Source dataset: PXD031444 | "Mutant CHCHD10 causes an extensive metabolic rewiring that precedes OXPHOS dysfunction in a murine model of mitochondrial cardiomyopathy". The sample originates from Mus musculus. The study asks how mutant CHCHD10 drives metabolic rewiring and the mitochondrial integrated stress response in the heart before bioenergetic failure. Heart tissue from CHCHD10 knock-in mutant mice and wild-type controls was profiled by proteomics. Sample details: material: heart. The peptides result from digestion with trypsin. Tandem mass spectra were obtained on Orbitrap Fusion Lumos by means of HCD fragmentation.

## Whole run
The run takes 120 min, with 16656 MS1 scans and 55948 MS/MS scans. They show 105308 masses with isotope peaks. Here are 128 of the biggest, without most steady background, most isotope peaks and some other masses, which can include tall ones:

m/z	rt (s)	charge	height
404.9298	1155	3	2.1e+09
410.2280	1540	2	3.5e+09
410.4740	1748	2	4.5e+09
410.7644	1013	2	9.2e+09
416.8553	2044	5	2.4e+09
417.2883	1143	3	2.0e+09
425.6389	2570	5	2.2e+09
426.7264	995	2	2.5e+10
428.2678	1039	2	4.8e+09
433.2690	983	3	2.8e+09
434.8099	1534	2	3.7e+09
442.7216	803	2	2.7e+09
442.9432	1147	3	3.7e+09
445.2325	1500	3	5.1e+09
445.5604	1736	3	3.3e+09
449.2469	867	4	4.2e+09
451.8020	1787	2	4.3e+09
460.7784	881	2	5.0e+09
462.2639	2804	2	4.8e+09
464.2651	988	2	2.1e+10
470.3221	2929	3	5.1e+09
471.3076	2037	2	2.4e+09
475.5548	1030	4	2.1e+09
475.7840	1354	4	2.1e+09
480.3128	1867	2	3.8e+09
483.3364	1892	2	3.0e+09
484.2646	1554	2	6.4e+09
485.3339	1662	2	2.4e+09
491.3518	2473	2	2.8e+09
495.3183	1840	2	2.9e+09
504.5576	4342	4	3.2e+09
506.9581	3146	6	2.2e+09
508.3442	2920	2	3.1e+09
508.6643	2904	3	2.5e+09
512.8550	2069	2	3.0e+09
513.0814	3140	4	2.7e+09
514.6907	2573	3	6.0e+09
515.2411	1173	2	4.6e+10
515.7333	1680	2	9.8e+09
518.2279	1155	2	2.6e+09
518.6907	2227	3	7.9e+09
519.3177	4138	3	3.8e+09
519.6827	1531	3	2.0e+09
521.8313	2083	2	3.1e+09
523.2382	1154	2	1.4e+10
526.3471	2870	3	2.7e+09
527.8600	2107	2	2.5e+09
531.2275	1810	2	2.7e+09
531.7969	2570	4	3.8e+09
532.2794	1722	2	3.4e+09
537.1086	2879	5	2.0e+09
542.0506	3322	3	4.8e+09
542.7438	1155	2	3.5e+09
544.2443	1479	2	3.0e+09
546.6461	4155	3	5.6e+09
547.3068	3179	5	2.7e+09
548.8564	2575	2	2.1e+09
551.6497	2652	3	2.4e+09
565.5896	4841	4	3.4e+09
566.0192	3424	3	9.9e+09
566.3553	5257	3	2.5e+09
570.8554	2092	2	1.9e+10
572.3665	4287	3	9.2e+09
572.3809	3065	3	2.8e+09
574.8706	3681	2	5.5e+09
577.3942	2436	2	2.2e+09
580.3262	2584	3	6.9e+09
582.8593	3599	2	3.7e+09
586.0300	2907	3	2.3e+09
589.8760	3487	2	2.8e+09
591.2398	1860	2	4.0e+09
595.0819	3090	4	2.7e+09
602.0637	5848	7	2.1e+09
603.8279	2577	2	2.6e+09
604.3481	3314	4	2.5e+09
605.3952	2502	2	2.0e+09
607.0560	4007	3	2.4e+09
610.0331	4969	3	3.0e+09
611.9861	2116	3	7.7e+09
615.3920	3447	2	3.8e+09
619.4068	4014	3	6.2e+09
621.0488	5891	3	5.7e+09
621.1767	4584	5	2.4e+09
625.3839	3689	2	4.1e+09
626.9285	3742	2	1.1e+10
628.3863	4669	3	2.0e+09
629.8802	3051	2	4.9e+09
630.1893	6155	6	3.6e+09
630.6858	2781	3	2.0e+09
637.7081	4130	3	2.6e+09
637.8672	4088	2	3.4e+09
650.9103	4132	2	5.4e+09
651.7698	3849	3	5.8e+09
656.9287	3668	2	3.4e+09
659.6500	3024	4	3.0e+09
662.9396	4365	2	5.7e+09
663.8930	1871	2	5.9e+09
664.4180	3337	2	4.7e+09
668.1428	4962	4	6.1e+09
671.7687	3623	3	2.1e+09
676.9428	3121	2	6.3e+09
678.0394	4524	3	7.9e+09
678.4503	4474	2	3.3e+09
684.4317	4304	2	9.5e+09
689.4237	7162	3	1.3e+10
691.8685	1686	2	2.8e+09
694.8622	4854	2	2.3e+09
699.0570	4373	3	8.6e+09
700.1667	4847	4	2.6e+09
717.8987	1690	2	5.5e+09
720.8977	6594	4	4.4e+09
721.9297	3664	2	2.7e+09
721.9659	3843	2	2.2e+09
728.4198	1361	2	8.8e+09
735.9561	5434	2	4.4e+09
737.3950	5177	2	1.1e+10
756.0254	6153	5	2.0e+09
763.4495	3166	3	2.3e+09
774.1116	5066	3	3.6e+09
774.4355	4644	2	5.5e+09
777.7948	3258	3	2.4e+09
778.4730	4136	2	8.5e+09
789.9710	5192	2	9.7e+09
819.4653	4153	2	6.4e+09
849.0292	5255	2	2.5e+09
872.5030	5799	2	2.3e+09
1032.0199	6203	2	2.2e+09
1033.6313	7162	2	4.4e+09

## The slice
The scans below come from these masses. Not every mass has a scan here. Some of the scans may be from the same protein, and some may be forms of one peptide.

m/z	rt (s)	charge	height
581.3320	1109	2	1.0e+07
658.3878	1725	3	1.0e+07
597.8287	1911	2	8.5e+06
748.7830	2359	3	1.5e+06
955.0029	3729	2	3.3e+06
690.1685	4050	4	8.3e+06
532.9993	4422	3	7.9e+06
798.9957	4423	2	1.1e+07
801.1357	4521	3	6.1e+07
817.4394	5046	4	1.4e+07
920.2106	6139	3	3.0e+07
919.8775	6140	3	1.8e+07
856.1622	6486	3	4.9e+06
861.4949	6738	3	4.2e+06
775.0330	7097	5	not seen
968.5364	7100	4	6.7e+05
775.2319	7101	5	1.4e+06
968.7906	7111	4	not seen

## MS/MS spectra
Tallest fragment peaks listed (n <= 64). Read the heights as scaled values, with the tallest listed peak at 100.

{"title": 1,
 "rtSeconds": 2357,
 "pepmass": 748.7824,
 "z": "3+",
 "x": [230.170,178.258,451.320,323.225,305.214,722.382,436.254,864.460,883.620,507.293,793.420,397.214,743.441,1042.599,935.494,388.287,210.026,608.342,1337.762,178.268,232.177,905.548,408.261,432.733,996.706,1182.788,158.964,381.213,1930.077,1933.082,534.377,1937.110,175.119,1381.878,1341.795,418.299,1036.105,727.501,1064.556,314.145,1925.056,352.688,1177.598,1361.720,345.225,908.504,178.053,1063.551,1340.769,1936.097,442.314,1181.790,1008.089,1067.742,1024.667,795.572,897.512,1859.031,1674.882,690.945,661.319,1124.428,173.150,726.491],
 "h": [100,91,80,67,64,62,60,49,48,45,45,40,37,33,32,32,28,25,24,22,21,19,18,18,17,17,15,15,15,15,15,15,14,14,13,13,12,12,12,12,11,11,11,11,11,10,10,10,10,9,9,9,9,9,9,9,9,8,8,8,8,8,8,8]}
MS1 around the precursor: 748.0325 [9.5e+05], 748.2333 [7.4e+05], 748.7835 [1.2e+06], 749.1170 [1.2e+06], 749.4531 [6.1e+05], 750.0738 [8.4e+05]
Suggested sequence: (tmtpro)-MATNAAAQNAIK(tmtpro)K(tmtpro), high
Source protein: Talin-1 (Tln1, P26039)
Annotated peaks:
451.320 → y1
305.214 → tag ion
722.382 → b4
436.254 → b1
864.460 → b6
883.620 → y2
507.293 → b2
793.420 → b5
935.494 → b7
608.342 → b3
408.261 → a1
996.706 → y3
534.377 → y4++
1064.556 → b8 isotope
314.145 → AQN internal
1177.598 → b9
1361.720 → b11
1063.551 → b8
442.314 → y2++
1181.790 → y5
1067.742 → y4
897.512 → b12++
690.945 → y7++

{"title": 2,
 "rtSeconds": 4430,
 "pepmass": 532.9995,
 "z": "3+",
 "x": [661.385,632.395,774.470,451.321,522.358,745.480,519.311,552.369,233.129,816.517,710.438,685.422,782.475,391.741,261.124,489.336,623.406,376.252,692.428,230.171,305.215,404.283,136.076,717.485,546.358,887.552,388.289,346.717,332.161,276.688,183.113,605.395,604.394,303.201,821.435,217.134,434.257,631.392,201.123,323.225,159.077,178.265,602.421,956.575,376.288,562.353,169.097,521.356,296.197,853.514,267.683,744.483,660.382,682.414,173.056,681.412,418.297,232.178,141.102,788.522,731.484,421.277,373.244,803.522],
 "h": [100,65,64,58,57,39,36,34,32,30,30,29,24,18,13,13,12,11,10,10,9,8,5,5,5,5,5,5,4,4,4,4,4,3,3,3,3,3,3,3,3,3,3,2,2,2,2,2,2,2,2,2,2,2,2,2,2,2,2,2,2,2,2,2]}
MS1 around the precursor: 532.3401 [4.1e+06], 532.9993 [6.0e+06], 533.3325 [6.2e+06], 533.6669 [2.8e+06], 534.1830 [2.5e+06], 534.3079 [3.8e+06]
Suggested sequence: (tmtpro)-ALGDLISATK(tmtpro), high
Source protein: Talin-1 (Tln1, P26039)
Annotated peaks:
661.385 → b4
774.470 → b5
451.321 → y1
552.369 → y2
710.438 → y4
489.336 → b2
623.406 → y3
376.252 → b1
692.428 → y4-H2O
305.215 → tag ion
546.358 → b3
887.552 → b6
346.717 → y4-H2O++
276.688 → y2++
183.113 → IS-H2O internal
605.395 → y3-H2O
303.201 → y3-H2O++
201.123 → IS internal
159.077 → SA internal
956.575 → b7-H2O
267.683 → y2-H2O++
173.056 → GD internal

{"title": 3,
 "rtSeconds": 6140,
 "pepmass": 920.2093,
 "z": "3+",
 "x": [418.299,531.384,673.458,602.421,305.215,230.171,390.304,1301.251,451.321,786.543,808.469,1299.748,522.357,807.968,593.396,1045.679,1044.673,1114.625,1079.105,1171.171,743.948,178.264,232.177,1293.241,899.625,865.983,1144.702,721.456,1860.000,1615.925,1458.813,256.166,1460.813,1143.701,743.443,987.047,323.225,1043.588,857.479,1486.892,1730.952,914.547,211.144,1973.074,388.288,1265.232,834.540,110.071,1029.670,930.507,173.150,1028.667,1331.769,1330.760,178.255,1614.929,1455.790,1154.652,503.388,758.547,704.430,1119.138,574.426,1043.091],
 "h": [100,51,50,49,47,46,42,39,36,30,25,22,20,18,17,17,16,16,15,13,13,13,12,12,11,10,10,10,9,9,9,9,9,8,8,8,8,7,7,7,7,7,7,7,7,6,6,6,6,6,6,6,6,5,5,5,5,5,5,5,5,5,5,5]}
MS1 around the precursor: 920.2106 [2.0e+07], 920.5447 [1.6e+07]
Suggested sequence: (tmtpro)-LLAALLEDEGGN(deam)GRPLLQAAK(tmtpro), fairly high
Source protein: Talin-1 (Tln1, P26039)
Annotated peaks:
418.299 → b1
531.384 → b2
673.458 → b4
602.421 → b3
305.215 → tag ion
390.304 → a1
451.321 → y1
786.543 → b5
808.469 → y13++
522.357 → y2
593.396 → y3
1045.679 → y7 isotope
1044.673 → y7
1114.625 → y19++
1079.105 → y18++
1171.171 → y20++
743.948 → y12++
899.625 → b6
865.983 → y14++
1144.702 → b8 isotope
721.456 → y4
1860.000 → y15
1615.925 → y13
256.166 → LAA internal
1143.701 → b8
987.047 → y16++
1043.588 → y17++
857.479 → y14-NH3++
1486.892 → y12
1730.952 → y14
914.547 → parent-NH3+++
211.144 → PL internal
1973.074 → y16
834.540 → y5
1029.670 → b7 isotope
930.507 → y15++
1028.667 → b7
1154.652 → b20++
503.388 → a2
758.547 → a5
704.430 → y4-NH3
1119.138 → b19++
574.426 → a3

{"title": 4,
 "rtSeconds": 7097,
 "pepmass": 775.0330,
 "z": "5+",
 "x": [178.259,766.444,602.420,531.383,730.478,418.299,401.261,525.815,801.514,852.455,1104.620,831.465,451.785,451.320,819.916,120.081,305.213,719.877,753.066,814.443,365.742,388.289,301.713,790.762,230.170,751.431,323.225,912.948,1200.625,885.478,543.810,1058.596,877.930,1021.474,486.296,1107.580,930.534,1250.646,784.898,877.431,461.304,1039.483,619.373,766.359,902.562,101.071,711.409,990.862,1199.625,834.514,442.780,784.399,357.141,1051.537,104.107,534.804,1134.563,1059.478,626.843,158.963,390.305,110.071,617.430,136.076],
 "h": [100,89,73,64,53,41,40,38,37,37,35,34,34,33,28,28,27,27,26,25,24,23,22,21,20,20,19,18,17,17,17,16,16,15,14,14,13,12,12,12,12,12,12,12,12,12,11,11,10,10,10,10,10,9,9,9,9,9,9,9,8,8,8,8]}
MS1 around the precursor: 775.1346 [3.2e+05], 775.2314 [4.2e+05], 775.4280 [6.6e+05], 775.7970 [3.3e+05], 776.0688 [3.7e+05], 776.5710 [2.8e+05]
Suggested sequence: (tmtpro)-ILAQATSDLVNAIK(tmtpro)ADAEGESDLENSRK(tmtpro), high
Source protein: Talin-1 (Tln1, P26039)
Annotated peaks:
602.420 → b3
531.383 → b2
730.478 → b4
418.299 → b1
525.815 → y6++
801.514 → b5
852.455 → y18+++
1104.620 → b8
451.320 → y1
819.916 → y12++
305.213 → tag ion
719.877 → y10++
753.066 → y15+++
814.443 → y17+++
790.762 → y16+++
912.948 → y14++
885.478 → y19+++
877.930 → y13++ isotope
784.898 → y11++ isotope
877.431 → y13++
619.373 → K(tmtpro)AD internal
902.562 → b6
101.071 → imm Q
784.399 → y11++
626.843 → y8++
390.305 → a1
617.430 → AIK(tmtpro) internal
Further peaks fit a co-eluting peptide: (tmtpro)-WDC(cam)VSSILQVGGTIIGSAR, 3+, precursor 775.08. Ions: y9 831.465, y10 930.534, b6 1039.483, y11 1058.596

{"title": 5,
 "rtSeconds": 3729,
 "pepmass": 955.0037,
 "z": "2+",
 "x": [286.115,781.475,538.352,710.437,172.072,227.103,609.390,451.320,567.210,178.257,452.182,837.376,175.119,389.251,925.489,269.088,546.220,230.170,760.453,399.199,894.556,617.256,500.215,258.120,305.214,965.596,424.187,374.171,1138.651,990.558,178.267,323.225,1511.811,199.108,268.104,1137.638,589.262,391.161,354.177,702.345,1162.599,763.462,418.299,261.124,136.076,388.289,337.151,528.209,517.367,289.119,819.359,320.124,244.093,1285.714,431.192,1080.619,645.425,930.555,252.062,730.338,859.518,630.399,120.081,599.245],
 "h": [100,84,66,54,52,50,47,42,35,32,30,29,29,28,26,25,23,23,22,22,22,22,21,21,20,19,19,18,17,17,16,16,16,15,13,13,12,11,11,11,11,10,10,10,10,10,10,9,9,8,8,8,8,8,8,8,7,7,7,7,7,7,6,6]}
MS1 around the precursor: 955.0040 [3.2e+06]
Suggested sequence: NGNLPEFGDAIATASK(tmtpro), high
Source protein: Talin-1 (Tln1, P26039)
Annotated peaks:
286.115 → b3
781.475 → y5
538.352 → y2
710.437 → y4
172.072 → b2
227.103 → PE internal
609.390 → y3
451.320 → y1
269.088 → b3-NH3
546.220 → PEFGD internal
399.199 → b4
894.556 → y6
617.256 → PEFGDA internal
258.120 → a3
305.214 → tag ion
965.596 → y7
374.171 → PEF internal
1138.651 → y9 isotope
199.108 → PE-CO internal
268.104 → b3-H2O
1137.638 → y9
391.161 → FGDA internal
763.462 → y5-H2O
320.124 → FGD internal
244.093 → GDA internal
431.192 → PEFG internal
1080.619 → y8
120.081 → imm F

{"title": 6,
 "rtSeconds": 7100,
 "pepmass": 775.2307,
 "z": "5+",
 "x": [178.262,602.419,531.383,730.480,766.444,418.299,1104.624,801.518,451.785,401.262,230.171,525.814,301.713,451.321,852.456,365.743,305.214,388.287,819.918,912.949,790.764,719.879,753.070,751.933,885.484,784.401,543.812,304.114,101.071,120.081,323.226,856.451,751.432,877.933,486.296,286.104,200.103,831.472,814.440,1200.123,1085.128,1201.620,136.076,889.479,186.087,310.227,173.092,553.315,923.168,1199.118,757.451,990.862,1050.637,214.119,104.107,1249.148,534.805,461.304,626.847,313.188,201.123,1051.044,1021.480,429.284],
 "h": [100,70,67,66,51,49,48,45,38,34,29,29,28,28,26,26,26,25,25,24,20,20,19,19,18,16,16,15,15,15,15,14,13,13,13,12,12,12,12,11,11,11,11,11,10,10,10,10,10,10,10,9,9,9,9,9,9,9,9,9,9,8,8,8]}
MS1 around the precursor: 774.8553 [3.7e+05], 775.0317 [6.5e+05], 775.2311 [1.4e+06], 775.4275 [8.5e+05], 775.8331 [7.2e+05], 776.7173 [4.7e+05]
Suggested sequence: (tmtpro)-ILAQATSDLVNAIK(tmtpro)ADAEGESDLENSRK(tmtpro) as its M+1 isotope, fairly high; or (tmtpro)-ILAQATSDLVN(deam)AIK(tmtpro)ADAEGESDLENSRK(tmtpro), very low
Deamidation and a 13C precursor both add about 1 Da.
Source protein: Talin-1 (Tln1, P26039)
Annotated peaks for the leading candidate:
602.419 → b3
531.383 → b2
730.480 → b4
418.299 → b1
1104.624 → b8
801.518 → b5
525.814 → y6++
451.321 → y1
852.456 → y18+++
305.214 → tag ion
819.918 → y12++
912.949 → y14++
790.764 → y16+++
719.879 → y10++
753.070 → y15+++
885.484 → y19+++
784.401 → y11++
304.114 → TSD internal
101.071 → imm Q
286.104 → TSD-H2O internal
200.103 → AQ internal
814.440 → y17+++
186.087 → NA internal
173.092 → AT internal
923.168 → y20+++
214.119 → VN internal
626.847 → y8++
313.188 → y5+++

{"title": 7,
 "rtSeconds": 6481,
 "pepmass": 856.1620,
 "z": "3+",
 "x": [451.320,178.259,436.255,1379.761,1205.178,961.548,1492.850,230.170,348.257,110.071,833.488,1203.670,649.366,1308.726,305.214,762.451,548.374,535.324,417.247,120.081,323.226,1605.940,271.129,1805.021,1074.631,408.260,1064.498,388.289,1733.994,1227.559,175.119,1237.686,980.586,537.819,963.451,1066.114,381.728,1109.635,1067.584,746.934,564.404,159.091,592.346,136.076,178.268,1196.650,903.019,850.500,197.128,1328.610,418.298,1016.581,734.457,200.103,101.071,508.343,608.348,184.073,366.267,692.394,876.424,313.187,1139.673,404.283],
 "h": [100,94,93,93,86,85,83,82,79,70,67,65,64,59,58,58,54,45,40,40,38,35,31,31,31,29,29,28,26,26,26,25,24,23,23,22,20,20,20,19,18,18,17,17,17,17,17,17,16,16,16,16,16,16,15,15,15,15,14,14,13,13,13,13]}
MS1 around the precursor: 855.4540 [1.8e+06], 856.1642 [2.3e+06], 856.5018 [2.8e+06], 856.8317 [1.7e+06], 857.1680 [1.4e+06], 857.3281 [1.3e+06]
Suggested sequence: (tmtpro)-MVGGIAQIIAAQEEMLRK(tmtpro), high
Source protein: Talin-1 (Tln1, P26039)
Annotated peaks:
451.320 → y1
436.255 → b1
1379.761 → y9
961.548 → b7
1492.850 → y10
833.488 → b6
649.366 → b4
1308.726 → y8
305.214 → tag ion
762.451 → b5
535.324 → b2
1605.940 → y11
1805.021 → y13
1074.631 → b8
408.260 → a1
1733.994 → y12
1237.686 → y7
980.586 → y5
1066.114 → y17++
1109.635 → y6
746.934 → y10++
592.346 → b3
903.019 → y13++
1016.581 → y16++
734.457 → a5
200.103 → AQ internal
101.071 → imm Q
313.187 → IAQ internal

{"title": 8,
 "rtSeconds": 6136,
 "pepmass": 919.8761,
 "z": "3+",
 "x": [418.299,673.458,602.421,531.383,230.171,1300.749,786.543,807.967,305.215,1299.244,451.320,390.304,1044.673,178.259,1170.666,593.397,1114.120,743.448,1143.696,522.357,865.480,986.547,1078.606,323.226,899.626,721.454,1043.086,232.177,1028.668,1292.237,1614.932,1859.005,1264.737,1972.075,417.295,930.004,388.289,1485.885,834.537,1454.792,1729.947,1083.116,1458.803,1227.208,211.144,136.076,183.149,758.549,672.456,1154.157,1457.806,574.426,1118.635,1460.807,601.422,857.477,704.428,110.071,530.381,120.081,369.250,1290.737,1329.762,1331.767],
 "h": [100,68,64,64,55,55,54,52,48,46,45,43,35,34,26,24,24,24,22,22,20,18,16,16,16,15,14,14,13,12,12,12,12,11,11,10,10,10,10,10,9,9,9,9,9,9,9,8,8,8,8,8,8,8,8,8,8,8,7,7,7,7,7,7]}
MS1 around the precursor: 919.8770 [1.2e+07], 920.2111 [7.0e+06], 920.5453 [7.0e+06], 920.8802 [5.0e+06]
Compared with scan 3, this peptide measures about 1.00 Da lighter. The peaks in common include scan 3's b7, b8, y1, y2, y3, y4, y5 and y7. Shifted by that mass, divided by the ion's charge: that scan's b19++ to 1118.635, b20++ to 1154.157, y12 to 1485.885, y12++ to 743.448, y13 to 1614.932.
Suggested sequence: (tmtpro)-LLAALLEDEGGNGRPLLQAAK(tmtpro), high
Source protein: Talin-1 (Tln1, P26039)
Annotated peaks:
418.299 → b1
673.458 → b4
602.421 → b3
531.383 → b2
786.543 → b5
807.967 → y13++
305.215 → tag ion
451.320 → y1
390.304 → a1
1044.673 → y7
1170.666 → y20++
593.397 → y3
1114.120 → y19++
743.448 → y12++
1143.696 → b8
522.357 → y2
865.480 → y14++
986.547 → y16++
1078.606 → y18++
899.626 → b6
721.454 → y4
1043.086 → y17++
1028.668 → b7
1614.932 → y13
1859.005 → y15
1972.075 → y16
930.004 → y15++
1485.885 → y12
834.537 → y5
1729.947 → y14
1083.116 → b18++
211.144 → PL internal
183.149 → PL-CO internal
758.549 → a5
1154.157 → b20++
574.426 → a3
1118.635 → b19++
857.477 → b14++
704.428 → y4-NH3
369.250 → LAAL internal
1329.762 → b10

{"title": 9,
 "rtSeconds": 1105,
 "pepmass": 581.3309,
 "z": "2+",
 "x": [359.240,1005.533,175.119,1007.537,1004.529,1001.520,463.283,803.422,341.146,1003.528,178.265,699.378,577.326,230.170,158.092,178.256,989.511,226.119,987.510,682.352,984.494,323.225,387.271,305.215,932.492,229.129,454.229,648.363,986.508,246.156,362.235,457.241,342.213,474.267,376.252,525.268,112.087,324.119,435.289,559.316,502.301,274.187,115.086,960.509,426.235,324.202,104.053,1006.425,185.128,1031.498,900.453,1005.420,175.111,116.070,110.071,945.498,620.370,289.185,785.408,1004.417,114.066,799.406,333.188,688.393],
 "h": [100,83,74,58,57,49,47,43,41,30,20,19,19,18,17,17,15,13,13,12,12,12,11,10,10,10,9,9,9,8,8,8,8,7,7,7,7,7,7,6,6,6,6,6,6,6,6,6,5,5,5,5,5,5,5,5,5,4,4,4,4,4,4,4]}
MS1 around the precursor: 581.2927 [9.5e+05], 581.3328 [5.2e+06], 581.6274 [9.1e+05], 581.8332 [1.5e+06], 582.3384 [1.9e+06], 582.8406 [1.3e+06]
Suggested sequence: (tmtpro)-GTPQDLAR, high
Source protein: Talin-1 (Tln1, P26039)
Annotated peaks:
359.240 → y3
175.119 → y1
463.283 → b2
803.422 → b5
341.146 → PQD internal
699.378 → y6
158.092 → y1-NH3
682.352 → y6-NH3
305.215 → tag ion
229.129 → y2-NH3
454.229 → PQDL internal
246.156 → y2
362.235 → b1
457.241 → y4-NH3
342.213 → y3-NH3
474.267 → y4
525.268 → PQDLA internal
112.087 → imm R-NH3
435.289 → a2
785.408 → b5-H2O
688.393 → b4

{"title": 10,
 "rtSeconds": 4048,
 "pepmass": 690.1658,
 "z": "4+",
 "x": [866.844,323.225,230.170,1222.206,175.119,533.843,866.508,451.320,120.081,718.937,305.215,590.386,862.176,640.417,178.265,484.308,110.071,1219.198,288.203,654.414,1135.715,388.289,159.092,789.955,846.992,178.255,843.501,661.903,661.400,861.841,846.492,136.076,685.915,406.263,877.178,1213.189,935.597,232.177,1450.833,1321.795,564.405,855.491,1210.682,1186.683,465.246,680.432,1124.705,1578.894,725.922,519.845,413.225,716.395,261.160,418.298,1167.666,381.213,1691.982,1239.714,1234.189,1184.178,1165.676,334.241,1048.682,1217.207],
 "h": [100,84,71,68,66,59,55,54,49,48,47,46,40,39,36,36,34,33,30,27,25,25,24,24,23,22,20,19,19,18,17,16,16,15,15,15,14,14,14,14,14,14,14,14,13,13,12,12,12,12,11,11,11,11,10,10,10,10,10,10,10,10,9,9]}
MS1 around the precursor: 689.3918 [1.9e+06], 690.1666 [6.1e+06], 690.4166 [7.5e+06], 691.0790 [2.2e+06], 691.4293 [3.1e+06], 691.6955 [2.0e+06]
Suggested sequence: (tmtpro)-TK(tmtpro)EVIQEWSLTNIK(tmtpro)R, high
Source protein: Talin-1 (Tln1, P26039)
Annotated peaks:
175.119 → y1
533.843 → b4++
718.937 → b7++
305.215 → tag ion
590.386 → b5++
484.308 → b3++
654.414 → b6++
1135.715 → y7
159.092 → imm W
789.955 → y10++
846.992 → y11++ isotope
661.903 → y8++ isotope
661.400 → y8++
846.492 → y11++
685.915 → parent-NH3++++
406.263 → b1
935.597 → y5
1450.833 → y9
1321.795 → y8
855.491 → b9++
1578.894 → y10
725.922 → y9++
1691.982 → y11
1048.682 → y6

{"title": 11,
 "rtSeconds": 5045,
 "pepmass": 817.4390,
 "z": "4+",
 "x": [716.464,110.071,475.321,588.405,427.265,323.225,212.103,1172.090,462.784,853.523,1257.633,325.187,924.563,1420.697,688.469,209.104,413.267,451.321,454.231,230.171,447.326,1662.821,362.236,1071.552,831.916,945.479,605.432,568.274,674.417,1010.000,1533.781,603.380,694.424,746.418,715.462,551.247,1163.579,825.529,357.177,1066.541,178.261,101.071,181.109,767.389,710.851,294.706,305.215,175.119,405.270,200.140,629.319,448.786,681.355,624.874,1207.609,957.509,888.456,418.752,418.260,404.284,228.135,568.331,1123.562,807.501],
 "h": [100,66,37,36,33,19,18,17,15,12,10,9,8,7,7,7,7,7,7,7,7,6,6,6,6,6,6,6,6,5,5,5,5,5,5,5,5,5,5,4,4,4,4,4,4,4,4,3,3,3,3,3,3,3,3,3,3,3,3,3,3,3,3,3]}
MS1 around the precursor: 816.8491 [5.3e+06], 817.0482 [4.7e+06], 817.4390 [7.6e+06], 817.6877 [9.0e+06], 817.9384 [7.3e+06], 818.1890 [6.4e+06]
Suggested sequence: unassigned

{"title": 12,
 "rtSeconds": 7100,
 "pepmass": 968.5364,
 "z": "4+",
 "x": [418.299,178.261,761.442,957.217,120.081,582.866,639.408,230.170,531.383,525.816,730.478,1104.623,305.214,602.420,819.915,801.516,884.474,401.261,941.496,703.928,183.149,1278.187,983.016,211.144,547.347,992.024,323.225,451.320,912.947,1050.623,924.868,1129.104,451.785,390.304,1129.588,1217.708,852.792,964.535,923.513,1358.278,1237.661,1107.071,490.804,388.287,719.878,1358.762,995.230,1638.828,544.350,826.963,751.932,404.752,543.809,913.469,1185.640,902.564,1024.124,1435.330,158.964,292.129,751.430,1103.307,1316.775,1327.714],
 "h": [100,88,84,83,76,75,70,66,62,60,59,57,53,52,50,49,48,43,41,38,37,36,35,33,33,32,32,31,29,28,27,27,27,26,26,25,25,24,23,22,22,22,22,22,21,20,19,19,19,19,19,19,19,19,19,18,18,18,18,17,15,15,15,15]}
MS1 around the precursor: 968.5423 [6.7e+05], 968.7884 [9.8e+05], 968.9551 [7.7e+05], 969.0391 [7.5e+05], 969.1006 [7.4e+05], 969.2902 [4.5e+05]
Same neutral mass as scan 4, at another charge and at about the same time. Shared peaks include that scan's b5, b6, b8, y1, y6++, y10++, y12++ and y14++.
Suggested sequence: (tmtpro)-ILAQATSDLVNAIK(tmtpro)ADAEGESDLENSRK(tmtpro), high
Source protein: Talin-1 (Tln1, P26039)
Annotated peaks:
418.299 → b1
531.383 → b2
525.816 → y6++
730.478 → b4
1104.623 → b8
305.214 → tag ion
602.420 → b3
819.915 → y12++
801.516 → b5
1278.187 → y18++
451.320 → y1
912.947 → y14++
1050.623 → y6
1129.104 → y15++
390.304 → a1
1217.708 → b9
719.878 → y10++
1638.828 → y12
404.752 → y4++
1185.640 → y16++
902.564 → b6
1024.124 → b14++
1316.775 → b10
1327.714 → y19++

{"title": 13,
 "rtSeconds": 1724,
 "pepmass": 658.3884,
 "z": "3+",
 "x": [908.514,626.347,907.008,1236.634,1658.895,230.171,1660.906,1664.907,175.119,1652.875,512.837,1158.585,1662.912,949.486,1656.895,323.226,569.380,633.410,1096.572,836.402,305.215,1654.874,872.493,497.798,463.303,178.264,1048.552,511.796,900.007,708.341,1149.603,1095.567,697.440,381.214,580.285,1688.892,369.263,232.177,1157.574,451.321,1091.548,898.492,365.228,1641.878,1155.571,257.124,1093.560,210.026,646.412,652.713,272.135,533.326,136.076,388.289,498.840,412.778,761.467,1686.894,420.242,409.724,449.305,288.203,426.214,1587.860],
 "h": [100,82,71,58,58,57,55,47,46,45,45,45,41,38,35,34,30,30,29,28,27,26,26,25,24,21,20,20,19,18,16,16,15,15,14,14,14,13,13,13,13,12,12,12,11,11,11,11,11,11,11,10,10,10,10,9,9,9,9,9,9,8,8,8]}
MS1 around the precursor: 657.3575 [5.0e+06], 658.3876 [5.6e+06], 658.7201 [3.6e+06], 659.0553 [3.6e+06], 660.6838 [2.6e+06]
Suggested sequence: (tmtpro)-K(tmtpro)STVLQQQYNR, high
Source protein: Talin-1 (Tln1, P26039)
Annotated peaks:
1236.634 → y10
175.119 → y1
512.837 → b4++
949.486 → y7
569.380 → b5++
633.410 → b6++
836.402 → y6
305.215 → tag ion
463.303 → b3++
1048.552 → y8
708.341 → y5
1149.603 → y9
697.440 → b7++
580.285 → y4
369.263 → b1++
652.713 → parent-NH3+++
272.135 → y2-NH3
136.076 → imm Y
412.778 → b2++
761.467 → b8++

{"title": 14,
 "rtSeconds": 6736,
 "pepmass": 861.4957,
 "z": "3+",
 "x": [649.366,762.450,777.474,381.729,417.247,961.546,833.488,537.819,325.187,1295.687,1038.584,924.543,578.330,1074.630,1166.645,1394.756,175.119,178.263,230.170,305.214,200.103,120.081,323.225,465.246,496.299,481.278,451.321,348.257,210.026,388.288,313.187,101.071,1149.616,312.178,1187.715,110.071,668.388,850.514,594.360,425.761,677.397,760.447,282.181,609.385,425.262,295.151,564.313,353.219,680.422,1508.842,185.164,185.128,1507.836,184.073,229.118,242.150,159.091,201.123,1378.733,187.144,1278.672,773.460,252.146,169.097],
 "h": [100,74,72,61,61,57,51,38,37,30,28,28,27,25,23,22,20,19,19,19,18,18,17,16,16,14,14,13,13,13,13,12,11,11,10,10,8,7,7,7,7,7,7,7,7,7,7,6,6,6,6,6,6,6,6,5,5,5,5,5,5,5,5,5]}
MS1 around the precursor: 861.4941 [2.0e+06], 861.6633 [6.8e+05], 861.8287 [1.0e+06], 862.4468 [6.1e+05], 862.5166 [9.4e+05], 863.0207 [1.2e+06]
Suggested sequence: (tmtpro)-C(cam)IALAQLLVEQNFPAIAIHR as its M+1 isotope, fairly high
Source protein: Spliceosome RNA helicase Ddx39b (Ddx39b, Q9Z1N5)
Annotated peaks:
649.366 → b3
762.450 → b4
777.474 → y7
961.546 → b6
833.488 → b5
1295.687 → y11
1038.584 → y9
924.543 → y8
578.330 → b2
1074.630 → b7
1166.645 → y10
1394.756 → y12
175.119 → y1
305.214 → tag ion
200.103 → AQ internal
120.081 → imm F
465.246 → b1
496.299 → y4
313.187 → LAQ internal
101.071 → imm Q
1149.616 → y10-NH3
312.178 → y2
1187.715 → b8
110.071 → imm H
760.447 → y7-NH3
282.181 → PAI internal
609.385 → y5
425.262 → y3
295.151 → y2-NH3
353.219 → PAIA internal
680.422 → y6
1508.842 → y13 isotope
185.128 → IA internal
1507.836 → y13
229.118 → VE internal
242.150 → QL internal
201.123 → VE-CO internal
169.097 → PA internal

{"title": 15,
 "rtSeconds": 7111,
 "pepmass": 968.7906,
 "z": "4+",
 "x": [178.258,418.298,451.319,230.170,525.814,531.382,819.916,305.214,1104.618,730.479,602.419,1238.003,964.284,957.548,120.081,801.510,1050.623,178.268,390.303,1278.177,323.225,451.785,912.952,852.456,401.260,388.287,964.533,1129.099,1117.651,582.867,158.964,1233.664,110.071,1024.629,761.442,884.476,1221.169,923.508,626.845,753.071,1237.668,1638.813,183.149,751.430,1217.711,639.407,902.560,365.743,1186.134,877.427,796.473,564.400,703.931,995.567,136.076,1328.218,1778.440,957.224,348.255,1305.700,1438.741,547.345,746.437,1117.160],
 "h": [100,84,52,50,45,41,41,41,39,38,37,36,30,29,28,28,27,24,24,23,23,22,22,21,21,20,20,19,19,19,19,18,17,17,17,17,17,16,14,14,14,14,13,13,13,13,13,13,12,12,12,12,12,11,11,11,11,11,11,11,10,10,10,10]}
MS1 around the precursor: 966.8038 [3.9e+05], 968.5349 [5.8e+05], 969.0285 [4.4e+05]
Suggested sequence: (tmtpro)-ILAQATSDLVNAIK(tmtpro)ADAEGESDLENSRK(tmtpro) as its M+1 isotope, high
Source protein: Talin-1 (Tln1, P26039)
Annotated peaks:
418.298 → b1
451.319 → y1
525.814 → y6++
531.382 → b2
819.916 → y12++
305.214 → tag ion
1104.618 → b8
730.479 → b4
602.419 → b3
964.284 → parent-NH3++++
801.510 → b5
1050.623 → y6
390.303 → a1
1278.177 → y18++
912.952 → y14++
852.456 → y18+++
964.533 → parent-NH3++++ isotope
1129.099 → y15++
1221.169 → y17++
626.845 → y8++
753.071 → y15+++
1638.813 → y12
1217.711 → b9
902.560 → b6
877.427 → y13++
1438.741 → y10
1117.160 → b16++

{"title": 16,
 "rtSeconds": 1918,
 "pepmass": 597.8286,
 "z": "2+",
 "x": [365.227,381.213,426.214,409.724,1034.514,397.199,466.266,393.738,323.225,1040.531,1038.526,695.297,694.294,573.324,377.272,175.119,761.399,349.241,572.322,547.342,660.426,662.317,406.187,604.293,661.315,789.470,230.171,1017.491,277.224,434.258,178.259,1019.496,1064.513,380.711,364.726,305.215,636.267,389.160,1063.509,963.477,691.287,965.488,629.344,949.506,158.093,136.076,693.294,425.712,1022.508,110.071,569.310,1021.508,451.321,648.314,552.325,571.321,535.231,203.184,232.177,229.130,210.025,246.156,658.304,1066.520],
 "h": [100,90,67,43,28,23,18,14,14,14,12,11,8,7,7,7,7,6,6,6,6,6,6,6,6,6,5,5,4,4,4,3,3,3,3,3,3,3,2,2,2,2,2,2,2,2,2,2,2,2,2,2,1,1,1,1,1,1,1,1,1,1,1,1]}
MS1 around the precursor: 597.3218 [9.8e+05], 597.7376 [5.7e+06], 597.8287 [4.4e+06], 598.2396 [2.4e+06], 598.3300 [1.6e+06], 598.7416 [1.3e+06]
Suggested sequence: (tmtpro)-ELIEC(cam)AR, fairly high
Source protein: Talin-1 (Tln1, P26039) (or a close relative)
Annotated peaks:
175.119 → y1
761.399 → y6
547.342 → b2
660.426 → b3
406.187 → y3
789.470 → b4
434.258 → b1
305.215 → tag ion
389.160 → y3-NH3
949.506 → b5
158.093 → y1-NH3
648.314 → y5
535.231 → y4
229.130 → y2-NH3
246.156 → y2

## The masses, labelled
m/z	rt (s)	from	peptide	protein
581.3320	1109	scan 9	(tmtpro)-GTPQDLAR	Tln1
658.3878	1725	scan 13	(tmtpro)-K(tmtpro)STVLQQQYNR	Tln1
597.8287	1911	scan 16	(tmtpro)-ELIEC(cam)AR	Tln1 (or a close relative)
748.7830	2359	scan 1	(tmtpro)-MATNAAAQNAIK(tmtpro)K(tmtpro)	Tln1
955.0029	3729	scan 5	NGNLPEFGDAIATASK(tmtpro)	Tln1
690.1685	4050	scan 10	(tmtpro)-TK(tmtpro)EVIQEWSLTNIK(tmtpro)R	Tln1
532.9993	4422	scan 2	(tmtpro)-ALGDLISATK(tmtpro)	Tln1
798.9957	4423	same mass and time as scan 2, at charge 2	(tmtpro)-ALGDLISATK(tmtpro)	Tln1
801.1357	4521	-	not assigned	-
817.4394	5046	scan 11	not assigned	-
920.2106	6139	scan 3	(tmtpro)-LLAALLEDEGGN(deam)GRPLLQAAK(tmtpro)	Tln1
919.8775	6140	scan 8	(tmtpro)-LLAALLEDEGGNGRPLLQAAK(tmtpro)	Tln1
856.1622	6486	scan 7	(tmtpro)-MVGGIAQIIAAQEEMLRK(tmtpro)	Tln1
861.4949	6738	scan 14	(tmtpro)-C(cam)IALAQLLVEQNFPAIAIHR as its M+1 isotope	Ddx39b
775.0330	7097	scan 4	(tmtpro)-ILAQATSDLVNAIK(tmtpro)ADAEGESDLENSRK(tmtpro)	Tln1
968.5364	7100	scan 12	(tmtpro)-ILAQATSDLVNAIK(tmtpro)ADAEGESDLENSRK(tmtpro)	Tln1
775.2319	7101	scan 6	(tmtpro)-ILAQATSDLVNAIK(tmtpro)ADAEGESDLENSRK(tmtpro) as its M+1 isotope	Tln1
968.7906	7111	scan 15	(tmtpro)-ILAQATSDLVNAIK(tmtpro)ADAEGESDLENSRK(tmtpro) as its M+1 isotope	Tln1

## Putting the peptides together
- Scans 1, 2, 3, 4, 5, 6, 7, 8, 9, 10, 12, 13, 15 and 16: 10 peptides of Talin-1 (Tln1, P26039). These scans cover residues 344-358, 428-438, 593-613, 828-855, 899-911, 1262-1269, 1416-1431, 1949-1955, 2090-2099 and 2494-2511 of its 2541 residues. 1 of the peptides could also come from a close relative.